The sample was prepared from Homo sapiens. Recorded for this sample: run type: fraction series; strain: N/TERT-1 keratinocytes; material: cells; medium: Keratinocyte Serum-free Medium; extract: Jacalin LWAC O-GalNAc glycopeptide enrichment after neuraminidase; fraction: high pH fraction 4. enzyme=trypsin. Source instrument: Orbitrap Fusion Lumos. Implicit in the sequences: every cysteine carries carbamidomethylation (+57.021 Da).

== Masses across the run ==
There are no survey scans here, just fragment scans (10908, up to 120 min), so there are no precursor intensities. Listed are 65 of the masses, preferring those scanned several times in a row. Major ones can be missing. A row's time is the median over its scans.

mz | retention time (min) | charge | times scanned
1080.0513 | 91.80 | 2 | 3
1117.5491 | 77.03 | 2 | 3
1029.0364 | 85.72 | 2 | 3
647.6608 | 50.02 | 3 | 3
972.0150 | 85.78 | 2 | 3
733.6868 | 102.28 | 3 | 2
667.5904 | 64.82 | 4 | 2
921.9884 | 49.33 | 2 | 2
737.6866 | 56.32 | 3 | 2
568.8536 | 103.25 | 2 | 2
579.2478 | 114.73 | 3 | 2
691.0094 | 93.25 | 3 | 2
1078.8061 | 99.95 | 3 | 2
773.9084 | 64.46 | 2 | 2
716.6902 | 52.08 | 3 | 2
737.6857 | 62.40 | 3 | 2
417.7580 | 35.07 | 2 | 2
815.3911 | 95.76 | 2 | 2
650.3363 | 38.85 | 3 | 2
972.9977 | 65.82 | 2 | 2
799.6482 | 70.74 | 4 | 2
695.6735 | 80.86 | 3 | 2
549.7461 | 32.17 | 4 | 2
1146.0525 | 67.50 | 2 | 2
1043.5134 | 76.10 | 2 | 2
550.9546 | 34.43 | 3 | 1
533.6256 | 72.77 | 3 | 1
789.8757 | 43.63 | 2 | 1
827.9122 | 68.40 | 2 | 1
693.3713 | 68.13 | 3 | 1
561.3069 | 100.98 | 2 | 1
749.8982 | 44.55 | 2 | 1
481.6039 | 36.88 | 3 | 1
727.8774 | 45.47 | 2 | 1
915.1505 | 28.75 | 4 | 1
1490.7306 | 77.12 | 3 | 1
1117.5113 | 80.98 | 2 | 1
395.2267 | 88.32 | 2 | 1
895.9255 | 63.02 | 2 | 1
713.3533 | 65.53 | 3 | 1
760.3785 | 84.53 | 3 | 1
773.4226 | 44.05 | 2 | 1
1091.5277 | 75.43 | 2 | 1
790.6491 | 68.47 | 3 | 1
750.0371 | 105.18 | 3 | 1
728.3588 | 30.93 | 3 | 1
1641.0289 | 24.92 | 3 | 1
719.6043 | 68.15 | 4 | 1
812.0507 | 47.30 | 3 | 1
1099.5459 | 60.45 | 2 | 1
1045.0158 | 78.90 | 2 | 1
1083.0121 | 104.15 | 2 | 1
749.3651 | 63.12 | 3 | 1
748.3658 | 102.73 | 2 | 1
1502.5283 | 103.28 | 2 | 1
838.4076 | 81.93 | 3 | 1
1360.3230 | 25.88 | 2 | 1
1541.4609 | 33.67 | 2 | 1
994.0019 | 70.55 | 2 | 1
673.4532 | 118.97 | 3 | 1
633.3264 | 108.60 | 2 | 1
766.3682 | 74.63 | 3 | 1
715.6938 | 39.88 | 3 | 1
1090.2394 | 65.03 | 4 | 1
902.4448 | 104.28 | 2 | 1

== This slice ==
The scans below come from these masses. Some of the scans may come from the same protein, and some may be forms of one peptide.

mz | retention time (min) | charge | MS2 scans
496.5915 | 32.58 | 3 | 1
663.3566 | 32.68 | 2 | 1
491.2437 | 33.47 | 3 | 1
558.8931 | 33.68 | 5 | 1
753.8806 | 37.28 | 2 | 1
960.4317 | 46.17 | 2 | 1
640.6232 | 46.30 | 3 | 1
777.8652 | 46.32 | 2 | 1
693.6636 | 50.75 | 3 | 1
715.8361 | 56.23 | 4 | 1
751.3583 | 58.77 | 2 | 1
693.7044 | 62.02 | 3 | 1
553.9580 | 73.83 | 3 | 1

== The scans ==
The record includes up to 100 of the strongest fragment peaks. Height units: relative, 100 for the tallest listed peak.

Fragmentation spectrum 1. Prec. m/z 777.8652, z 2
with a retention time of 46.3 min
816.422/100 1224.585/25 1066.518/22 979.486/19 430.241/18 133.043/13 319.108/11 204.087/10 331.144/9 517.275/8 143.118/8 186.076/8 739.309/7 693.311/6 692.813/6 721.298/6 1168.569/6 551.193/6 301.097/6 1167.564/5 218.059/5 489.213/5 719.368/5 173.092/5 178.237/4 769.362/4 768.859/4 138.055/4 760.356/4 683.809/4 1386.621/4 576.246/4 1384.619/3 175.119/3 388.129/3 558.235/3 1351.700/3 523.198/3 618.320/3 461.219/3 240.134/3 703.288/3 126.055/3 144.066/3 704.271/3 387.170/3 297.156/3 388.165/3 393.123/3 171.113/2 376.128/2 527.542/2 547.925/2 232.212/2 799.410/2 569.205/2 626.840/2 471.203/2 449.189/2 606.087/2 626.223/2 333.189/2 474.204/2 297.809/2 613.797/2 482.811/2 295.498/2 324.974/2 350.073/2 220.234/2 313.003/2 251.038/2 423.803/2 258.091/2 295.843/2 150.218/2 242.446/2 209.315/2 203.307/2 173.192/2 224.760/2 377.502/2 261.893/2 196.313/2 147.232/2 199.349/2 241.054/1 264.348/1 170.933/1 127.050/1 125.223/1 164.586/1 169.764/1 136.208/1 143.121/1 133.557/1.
ID: GICGTSYPTTSPGTR - near certain, 99%
Marked peaks: y(8)+ at 816.422, y(12)+ at 1224.585, y(10)+ at 1066.518, y(9)+ at 979.486, y(4)+ at 430.241, immonium C(cam) at 133.043, internal CGT at 319.108, b(3)+ at 331.144, y(5)+ at 517.275, a(2)+ at 143.118, b(7)+ at 739.309, y(13)++ iso1 at 693.311, y(13)++ at 692.813, b(7)-H2O+ at 721.298, y(11)+ iso1 at 1168.569, internal CGT-H2O at 301.097, y(11)+ at 1167.564, internal CG at 218.059, b(5)+ at 489.213, y(7)+ at 719.368, precursor-H2O++ iso1 at 769.362, precursor-H2O++ at 768.859, y(13)-H2O++ at 683.809, b(6)+ at 576.246, y(13)+ at 1384.619, y(1)+ at 175.119, b(6)-H2O+ at 558.235, y(6)+ at 618.320, a(5)+ at 461.219, b(4)+ at 388.165, b(2)+ at 171.113, b(5)-H2O+ at 471.203, y(3)+ at 333.189

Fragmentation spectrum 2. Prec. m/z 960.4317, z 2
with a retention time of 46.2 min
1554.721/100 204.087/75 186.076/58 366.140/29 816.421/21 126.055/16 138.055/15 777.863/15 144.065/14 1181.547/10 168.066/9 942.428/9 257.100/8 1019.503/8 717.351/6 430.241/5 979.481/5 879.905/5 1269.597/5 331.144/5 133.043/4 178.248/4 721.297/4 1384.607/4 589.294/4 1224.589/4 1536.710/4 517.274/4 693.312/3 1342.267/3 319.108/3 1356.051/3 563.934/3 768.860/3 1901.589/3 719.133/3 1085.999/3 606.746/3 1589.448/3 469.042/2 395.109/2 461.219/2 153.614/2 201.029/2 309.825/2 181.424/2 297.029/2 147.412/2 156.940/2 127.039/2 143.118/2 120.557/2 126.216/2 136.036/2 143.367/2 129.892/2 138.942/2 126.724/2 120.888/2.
ID: GICGTSYPTTSPGTR, carrying O-linked sugar of composition HexNAc1Hex1 (+365.132 Da) at an undetermined site - very likely, 90%
Marked peaks: Y0+ at 1554.721, ox HexNAc at 204.087, ox HexNAc-H2O at 186.076, ox HexHexNAc at 366.140, y(8)+ at 816.421, ox HexNAc fragment at 138.055, Y0++ at 777.863, ox HexNAc fragment at 144.065, ox HexNAc-2H2O at 168.066, y(4)+ at 430.241, y(9)+ at 979.481, b(3)+ at 331.144, immonium C(cam) at 133.043, b(7)-H2O+ at 721.297, y(13)+ at 1384.607, y(12)+ at 1224.589, y(5)+ at 517.274, internal CGT at 319.108, a(2)+ at 143.118

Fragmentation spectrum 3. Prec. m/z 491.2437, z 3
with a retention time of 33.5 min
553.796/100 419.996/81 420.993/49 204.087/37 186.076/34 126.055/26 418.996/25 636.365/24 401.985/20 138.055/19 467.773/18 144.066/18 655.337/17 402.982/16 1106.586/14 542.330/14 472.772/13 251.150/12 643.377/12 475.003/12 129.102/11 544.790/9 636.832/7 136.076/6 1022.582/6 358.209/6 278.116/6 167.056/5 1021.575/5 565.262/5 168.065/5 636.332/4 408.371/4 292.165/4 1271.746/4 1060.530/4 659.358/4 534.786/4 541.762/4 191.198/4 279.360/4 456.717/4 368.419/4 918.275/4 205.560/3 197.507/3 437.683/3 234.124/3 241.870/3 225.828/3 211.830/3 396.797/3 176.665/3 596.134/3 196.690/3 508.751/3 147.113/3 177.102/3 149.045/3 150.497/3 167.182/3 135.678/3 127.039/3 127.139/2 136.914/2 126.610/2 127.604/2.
ID: GDYKT(+365.13)PANLK - very likely, 90%
Marked peaks: Y0++ at 553.796, ox HexNAc at 204.087, ox HexNAc-H2O at 186.076, ox HexNAc fragment at 138.055, y(8)++ at 467.773, ox HexNAc fragment at 144.066, Y1++ at 655.337, Y0+ at 1106.586, y(5)+ at 542.330, y(6)+ at 643.377, y(1)-H2O+ at 129.102, immonium Y at 136.076, b(5)+ at 565.262, ox HexNAc-2H2O at 168.065, internal YK at 292.165, y(1)+ at 147.113

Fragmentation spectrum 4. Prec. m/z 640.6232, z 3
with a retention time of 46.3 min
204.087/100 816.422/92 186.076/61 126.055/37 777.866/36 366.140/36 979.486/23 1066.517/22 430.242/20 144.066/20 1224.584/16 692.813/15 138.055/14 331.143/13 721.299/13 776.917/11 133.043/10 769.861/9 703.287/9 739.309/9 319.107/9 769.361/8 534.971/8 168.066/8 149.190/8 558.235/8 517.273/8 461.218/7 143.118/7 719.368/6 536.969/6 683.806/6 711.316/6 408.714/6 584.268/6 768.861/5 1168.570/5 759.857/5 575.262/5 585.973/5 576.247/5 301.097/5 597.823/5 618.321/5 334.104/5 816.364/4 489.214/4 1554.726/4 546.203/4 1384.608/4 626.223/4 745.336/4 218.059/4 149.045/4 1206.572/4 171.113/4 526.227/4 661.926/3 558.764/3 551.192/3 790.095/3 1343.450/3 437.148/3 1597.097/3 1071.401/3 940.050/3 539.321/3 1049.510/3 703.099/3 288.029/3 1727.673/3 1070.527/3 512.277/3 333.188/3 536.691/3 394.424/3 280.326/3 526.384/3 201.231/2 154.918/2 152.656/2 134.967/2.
ID: GICGTSYPTTSPGTR with O-linked sugar of composition HexNAc1Hex1 (+365.132 Da); the site is not settled - very likely, 90%
Marked peaks: ox HexNAc at 204.087, y(8)+ at 816.422, ox HexNAc-H2O at 186.076, Y0++ at 777.866, ox HexHexNAc at 366.140, y(9)+ at 979.486, y(10)+ at 1066.517, y(4)+ at 430.242, ox HexNAc fragment at 144.066, y(12)+ at 1224.584, y(13)++ at 692.813, ox HexNAc fragment at 138.055, b(3)+ at 331.143, b(7)-H2O+ at 721.299, immonium C(cam) at 133.043, b(7)+ at 739.309, internal CGT at 319.107, ox HexNAc-2H2O at 168.066, b(6)-H2O+ at 558.235, y(5)+ at 517.273, a(5)+ at 461.218, a(2)+ at 143.118, y(7)+ at 719.368, y(13)-H2O++ at 683.806, a(7)+ at 711.316, y(8)++ at 408.714, b(6)+ at 576.247, internal CGT-H2O at 301.097, y(6)+ at 618.321, b(5)+ at 489.214, Y0+ at 1554.726, y(13)+ at 1384.608, internal CG at 218.059, y(12)-H2O+ at 1206.572, b(2)+ at 171.113, y(3)+ at 333.188

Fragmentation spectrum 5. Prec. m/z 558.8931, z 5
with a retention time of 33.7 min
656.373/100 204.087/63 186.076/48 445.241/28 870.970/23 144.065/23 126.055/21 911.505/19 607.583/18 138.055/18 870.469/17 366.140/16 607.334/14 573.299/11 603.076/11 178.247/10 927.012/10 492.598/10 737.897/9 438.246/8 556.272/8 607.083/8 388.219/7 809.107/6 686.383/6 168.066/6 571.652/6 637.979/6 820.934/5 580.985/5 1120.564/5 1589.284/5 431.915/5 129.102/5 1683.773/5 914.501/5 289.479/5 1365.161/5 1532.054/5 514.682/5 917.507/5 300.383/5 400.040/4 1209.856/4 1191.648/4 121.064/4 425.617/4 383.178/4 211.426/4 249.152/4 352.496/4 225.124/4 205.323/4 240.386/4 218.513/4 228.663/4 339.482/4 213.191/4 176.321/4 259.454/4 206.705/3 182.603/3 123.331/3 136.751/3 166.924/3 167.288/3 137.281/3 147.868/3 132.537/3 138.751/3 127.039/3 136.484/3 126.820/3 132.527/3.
ID: unknown

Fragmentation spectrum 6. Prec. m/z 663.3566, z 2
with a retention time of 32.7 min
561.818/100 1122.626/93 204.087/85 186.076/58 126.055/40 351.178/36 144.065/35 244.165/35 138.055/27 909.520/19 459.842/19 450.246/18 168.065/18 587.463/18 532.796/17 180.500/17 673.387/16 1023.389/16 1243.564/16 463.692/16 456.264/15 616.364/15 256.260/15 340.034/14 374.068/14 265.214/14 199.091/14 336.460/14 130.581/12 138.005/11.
ID: VNHVTLSQPK + O-linked sugar of composition HexNAc1 (+203.079 Da) (site open) - very likely, 90%
Marked peaks: Y0++ at 561.818, Y0+ at 1122.626, ox HexNAc at 204.087, ox HexNAc-H2O at 186.076, b(3)+ at 351.178, ox HexNAc fragment at 144.065, y(2)+ at 244.165, ox HexNAc fragment at 138.055, y(8)+ at 909.520, b(4)+ at 450.246, ox HexNAc-2H2O at 168.065, y(6)+ at 673.387

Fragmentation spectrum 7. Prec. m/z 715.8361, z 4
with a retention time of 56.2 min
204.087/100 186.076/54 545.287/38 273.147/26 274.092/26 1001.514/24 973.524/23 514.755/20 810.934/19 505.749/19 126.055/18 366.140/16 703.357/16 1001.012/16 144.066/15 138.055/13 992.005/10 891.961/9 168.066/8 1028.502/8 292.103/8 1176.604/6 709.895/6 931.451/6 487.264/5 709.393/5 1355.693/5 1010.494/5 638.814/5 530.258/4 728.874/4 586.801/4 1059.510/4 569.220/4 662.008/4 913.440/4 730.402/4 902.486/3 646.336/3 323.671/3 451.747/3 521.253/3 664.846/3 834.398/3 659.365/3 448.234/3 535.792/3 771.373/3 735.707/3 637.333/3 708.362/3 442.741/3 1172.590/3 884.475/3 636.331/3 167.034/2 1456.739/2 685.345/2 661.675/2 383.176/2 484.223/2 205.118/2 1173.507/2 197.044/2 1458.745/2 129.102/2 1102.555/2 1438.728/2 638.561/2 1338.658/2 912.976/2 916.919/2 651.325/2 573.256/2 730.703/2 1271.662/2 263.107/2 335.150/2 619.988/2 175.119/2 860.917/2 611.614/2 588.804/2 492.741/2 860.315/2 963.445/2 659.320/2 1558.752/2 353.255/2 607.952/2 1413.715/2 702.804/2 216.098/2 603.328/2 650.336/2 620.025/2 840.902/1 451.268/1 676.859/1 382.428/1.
ID: SINYSM(+15.99)LGKILSDNAANR, glycosylated (about 876 Da of glycan, composition uncertain), taking the precursor as the M+1 isotope peak - very likely, 90%
Marked peaks: ox HexNAc at 204.087, ox HexNAc-H2O at 186.076, y(5)+ at 545.287, y(5)++ at 273.147, y(9)+ at 973.524, b(9)++ at 505.749, ox HexHexNAc at 366.140, ox HexNAc fragment at 144.066, ox HexNAc fragment at 138.055, Y0++ at 992.005, y(16)++ at 891.961, ox HexNAc-2H2O at 168.066, y(9)++ at 487.264, b(9)+ at 1010.494, Y3++++ iso1 at 638.814, Y0+++ iso1 at 662.008, Y0+++ at 661.675, b(13)+ at 1438.728, Y3++++ at 638.561, y(1)+ at 175.119

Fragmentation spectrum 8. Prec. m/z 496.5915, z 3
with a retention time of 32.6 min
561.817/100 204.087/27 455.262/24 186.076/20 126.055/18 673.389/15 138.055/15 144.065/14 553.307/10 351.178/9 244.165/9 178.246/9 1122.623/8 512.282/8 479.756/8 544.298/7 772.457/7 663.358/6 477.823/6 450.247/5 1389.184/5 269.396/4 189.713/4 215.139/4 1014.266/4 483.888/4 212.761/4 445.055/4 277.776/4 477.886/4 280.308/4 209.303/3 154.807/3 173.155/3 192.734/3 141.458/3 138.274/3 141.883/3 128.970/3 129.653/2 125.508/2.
ID: VNHVTLSQPK + O-linked sugar of composition HexNAc1Hex1 (+365.132 Da) (site open) - very likely, 90%
Marked peaks: Y0++ at 561.817, ox HexNAc at 204.087, y(8)++ at 455.262, ox HexNAc-H2O at 186.076, y(6)+ at 673.389, ox HexNAc fragment at 138.055, ox HexNAc fragment at 144.065, b(3)+ at 351.178, y(2)+ at 244.165, Y0+ at 1122.623, y(9)++ at 512.282, b(9)-H2O++ at 479.756, y(7)+ at 772.457, Y1++ at 663.358, b(4)+ at 450.247, internal TL at 215.139

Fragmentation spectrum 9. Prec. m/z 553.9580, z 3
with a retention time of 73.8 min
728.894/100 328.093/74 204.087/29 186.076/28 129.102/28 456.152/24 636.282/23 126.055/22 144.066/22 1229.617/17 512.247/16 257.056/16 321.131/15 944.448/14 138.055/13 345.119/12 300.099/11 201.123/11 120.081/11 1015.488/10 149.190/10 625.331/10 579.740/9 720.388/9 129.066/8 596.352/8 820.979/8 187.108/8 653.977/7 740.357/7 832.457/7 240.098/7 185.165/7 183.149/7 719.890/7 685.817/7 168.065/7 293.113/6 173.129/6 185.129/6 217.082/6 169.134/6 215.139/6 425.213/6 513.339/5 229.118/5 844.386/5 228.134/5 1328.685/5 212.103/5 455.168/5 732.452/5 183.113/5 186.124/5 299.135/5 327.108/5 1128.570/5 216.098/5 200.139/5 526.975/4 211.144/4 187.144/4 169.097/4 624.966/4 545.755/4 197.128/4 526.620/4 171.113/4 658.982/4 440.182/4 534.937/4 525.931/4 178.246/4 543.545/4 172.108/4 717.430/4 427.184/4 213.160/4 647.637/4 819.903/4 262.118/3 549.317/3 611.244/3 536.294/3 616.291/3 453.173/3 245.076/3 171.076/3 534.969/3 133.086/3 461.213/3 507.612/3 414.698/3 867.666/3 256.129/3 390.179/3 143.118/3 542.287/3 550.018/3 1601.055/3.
ID: KVTIAGFDLSSYR + O-linked sugar of composition HexNAc1 (+203.079 Da) (site open) - very likely, 90%
Marked peaks: Y0++ at 728.894, ox HexNAc at 204.087, ox HexNAc-H2O at 186.076, ox HexNAc fragment at 144.066, y(11)+ at 1229.617, y(4)+ at 512.247, y(8)+ at 944.448, ox HexNAc fragment at 138.055, immonium F at 120.081, y(9)+ at 1015.488, y(5)+ at 625.331, y(6)+ at 740.357, b(8)+ at 832.457, ox HexNAc-2H2O at 168.065, y(3)+ at 425.213, b(5)+ at 513.339, y(12)+ at 1328.685, y(10)+ at 1128.570, b(2)-NH3+ at 211.144, b(7)+ at 717.430

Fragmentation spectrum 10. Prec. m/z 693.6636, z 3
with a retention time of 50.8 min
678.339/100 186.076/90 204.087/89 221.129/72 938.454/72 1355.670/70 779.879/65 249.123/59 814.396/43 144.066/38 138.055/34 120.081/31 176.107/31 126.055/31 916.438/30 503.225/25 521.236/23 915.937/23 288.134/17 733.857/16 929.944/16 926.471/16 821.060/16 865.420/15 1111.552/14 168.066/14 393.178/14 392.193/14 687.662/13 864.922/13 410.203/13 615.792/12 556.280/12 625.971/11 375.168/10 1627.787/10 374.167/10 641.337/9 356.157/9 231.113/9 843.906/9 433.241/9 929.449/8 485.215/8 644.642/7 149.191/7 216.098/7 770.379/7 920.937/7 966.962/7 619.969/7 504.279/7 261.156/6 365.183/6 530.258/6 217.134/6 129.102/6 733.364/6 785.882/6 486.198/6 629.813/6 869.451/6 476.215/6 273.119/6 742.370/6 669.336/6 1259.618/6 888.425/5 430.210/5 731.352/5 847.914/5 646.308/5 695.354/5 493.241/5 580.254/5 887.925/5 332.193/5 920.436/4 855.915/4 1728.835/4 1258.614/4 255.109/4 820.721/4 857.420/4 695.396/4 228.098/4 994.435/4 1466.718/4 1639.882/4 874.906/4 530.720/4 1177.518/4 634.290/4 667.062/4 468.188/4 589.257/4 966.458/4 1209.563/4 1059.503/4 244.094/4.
ID: FTGSQPFGQGVEHATANK, carrying O-linked sugar of composition HexNAc1 (+203.079 Da) at an undetermined site - very likely, 90%
Marked peaks: y(13)++ at 678.339, ox HexNAc-H2O at 186.076, ox HexNAc at 204.087, a(2)+ at 221.129, Y0++ at 938.454, y(13)+ at 1355.670, b(2)+ at 249.123, y(16)++ at 814.396, ox HexNAc fragment at 144.066, ox HexNAc fragment at 138.055, immonium F at 120.081, b(5)-H2O+ at 503.225, b(5)+ at 521.236, b(3)-H2O+ at 288.134, y(14)-NH3++ at 733.857, y(9)+ at 926.471, y(17)++ iso1 at 865.420, y(11)+ at 1111.552, ox HexNAc-2H2O at 168.066, b(4)+ at 393.178, y(17)++ at 864.922, y(11)++ at 556.280, Y0+++ at 625.971, b(4)-H2O+ at 375.168, y(16)+ at 1627.787, internal TGSQ at 374.167, y(6)+ at 641.337, b(2)-H2O+ at 231.113, y(4)+ at 433.241, internal SQ at 216.098, y(7)+ at 770.379, y(5)+ at 504.279, y(2)+ at 261.156, a(4)+ at 365.183, y(1)-H2O+ at 129.102, y(14)-H2O++ at 733.364, y(15)++ at 785.882, y(12)++ at 629.813, y(8)+ at 869.451, internal GSQ at 273.119, y(14)++ at 742.370, y(13)-H2O++ at 669.336, y(12)+ iso1 at 1259.618, internal QPFG at 430.210, a(5)+ at 493.241, y(3)+ at 332.193, y(17)-H2O++ at 855.915, y(17)+ at 1728.835, y(12)+ at 1258.614, internal GSQ-H2O at 255.109, y(14)-NH3+ at 1466.718

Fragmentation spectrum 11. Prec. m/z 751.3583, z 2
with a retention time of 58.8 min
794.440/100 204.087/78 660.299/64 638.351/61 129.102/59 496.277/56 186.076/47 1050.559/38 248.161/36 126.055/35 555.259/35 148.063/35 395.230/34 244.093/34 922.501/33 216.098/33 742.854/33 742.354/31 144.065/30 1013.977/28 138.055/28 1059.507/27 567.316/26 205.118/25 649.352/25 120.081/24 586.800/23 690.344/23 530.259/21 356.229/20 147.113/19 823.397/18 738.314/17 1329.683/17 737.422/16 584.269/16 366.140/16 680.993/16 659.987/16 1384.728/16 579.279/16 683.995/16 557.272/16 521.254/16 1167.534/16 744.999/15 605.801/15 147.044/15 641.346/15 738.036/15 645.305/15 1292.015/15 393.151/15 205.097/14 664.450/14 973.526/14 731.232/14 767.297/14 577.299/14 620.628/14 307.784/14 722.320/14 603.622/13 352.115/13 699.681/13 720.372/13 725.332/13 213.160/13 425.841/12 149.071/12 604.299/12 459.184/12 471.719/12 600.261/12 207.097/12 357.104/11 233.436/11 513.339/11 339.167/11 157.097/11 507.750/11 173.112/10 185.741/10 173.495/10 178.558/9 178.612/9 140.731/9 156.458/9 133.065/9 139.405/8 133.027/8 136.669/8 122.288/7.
ID: FGSCQQGVAATFTK - near certain, 99%
Marked peaks: y(8)+ at 794.440, y(6)+ at 638.351, y(1)-H2O+ at 129.102, y(4)+ at 496.277, y(10)+ at 1050.559, y(2)+ at 248.161, y(3)+ at 395.230, y(9)+ at 922.501, precursor-NH3++ at 742.854, precursor-H2O++ at 742.354, y(5)+ at 567.316, immonium F at 120.081, y(1)+ at 147.113, y(7)+ at 737.422, y(11)++ at 605.801, b(2)+ at 205.097

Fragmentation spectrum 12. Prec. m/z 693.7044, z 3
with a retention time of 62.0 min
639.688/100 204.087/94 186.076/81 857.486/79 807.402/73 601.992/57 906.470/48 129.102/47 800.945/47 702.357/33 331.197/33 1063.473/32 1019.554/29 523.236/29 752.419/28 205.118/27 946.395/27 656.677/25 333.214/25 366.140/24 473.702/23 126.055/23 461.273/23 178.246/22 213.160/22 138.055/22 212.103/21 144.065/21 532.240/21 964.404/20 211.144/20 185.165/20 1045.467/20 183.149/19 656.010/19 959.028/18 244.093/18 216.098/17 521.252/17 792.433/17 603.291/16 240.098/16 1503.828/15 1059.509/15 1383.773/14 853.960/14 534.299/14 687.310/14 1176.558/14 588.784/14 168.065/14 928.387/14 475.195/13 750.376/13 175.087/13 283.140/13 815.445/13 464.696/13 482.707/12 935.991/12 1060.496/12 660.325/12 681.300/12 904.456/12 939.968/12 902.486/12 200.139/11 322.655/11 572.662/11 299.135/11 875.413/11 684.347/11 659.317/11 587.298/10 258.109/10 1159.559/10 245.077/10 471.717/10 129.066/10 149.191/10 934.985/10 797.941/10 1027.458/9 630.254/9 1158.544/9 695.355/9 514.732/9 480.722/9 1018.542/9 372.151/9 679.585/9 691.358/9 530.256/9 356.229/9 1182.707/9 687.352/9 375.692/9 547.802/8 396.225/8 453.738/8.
ID: no reliable match

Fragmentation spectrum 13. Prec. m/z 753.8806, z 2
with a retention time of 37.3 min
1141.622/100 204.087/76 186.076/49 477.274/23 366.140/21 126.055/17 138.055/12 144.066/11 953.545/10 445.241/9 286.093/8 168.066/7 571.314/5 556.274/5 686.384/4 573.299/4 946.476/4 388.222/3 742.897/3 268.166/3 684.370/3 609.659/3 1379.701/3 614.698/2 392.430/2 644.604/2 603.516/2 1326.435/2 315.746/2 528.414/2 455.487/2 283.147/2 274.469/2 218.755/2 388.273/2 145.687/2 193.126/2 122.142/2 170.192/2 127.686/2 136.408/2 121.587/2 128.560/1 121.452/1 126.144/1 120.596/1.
ID: STPAVIQGPSGK, carrying O-linked sugar of composition HexNAc1Hex1 (+365.132 Da) at an undetermined site - very likely, 90%
Marked peaks: Y0+ at 1141.622, ox HexNAc at 204.087, ox HexNAc-H2O at 186.076, y(10)++ at 477.274, ox HexHexNAc at 366.140, ox HexNAc fragment at 138.055, ox HexNAc fragment at 144.066, y(10)+ at 953.545, y(5)+ at 445.241, ox HexNAc-2H2O at 168.066, Y0++ at 571.314, y(6)-NH3+ at 556.274, y(7)+ at 686.384, y(6)+ at 573.299, y(4)+ at 388.222, internal PAV at 268.166

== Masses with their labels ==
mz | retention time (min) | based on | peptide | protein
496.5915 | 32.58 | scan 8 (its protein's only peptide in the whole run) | VNHVTLSQPK, carrying O-linked sugar of composition HexNAc1Hex1 (+365.132 Da) at an undetermined site | B2M (rests on one peptide)
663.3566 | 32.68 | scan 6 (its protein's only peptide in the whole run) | VNHVTLSQPK with O-linked sugar of composition HexNAc1 (+203.079 Da) (unlocalised) | B2M (rests on one peptide)
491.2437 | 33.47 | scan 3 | GDYKT(+365.13)PANLK | TPST2
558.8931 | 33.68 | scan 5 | not assigned | -
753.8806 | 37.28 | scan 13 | STPAVIQGPSGK and O-linked sugar of composition HexNAc1Hex1 (+365.132 Da), position not fixed by the fragments | GPR108
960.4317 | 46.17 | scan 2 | GICGTSYPTTSPGTR + O-linked sugar of composition HexNAc1Hex1 (+365.132 Da) (site open) | DSG3
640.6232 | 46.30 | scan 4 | GICGTSYPTTSPGTR with O-linked sugar of composition HexNAc1Hex1 (+365.132 Da) (unlocalised) | DSG3
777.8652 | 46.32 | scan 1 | GICGTSYPTTSPGTR | DSG3
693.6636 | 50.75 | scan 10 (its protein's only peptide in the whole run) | FTGSQPFGQGVEHATANK + O-linked sugar of composition HexNAc1 (+203.079 Da) (site open) | THBS1 (rests on one peptide)
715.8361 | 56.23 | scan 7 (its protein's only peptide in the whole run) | SINYSM(+15.99)LGKILSDNAANR with an N-glycan of about 876 Da, composition not settled, taking the precursor as the M+1 isotope peak | MED12L (rests on one peptide)
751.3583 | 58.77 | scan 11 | FGSCQQGVAATFTK | ITGA6
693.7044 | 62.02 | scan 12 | not assigned | -
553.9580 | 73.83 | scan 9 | KVTIAGFDLSSYR with O-linked sugar of composition HexNAc1 (+203.079 Da); the site is not settled | TPST2

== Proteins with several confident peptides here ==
- Scans 3 and 9: 2 peptides of Protein-tyrosine sulfotransferase 2 (TPST2, O60704). These scans cover residues 196-208 and 351-360 of its 377 residues.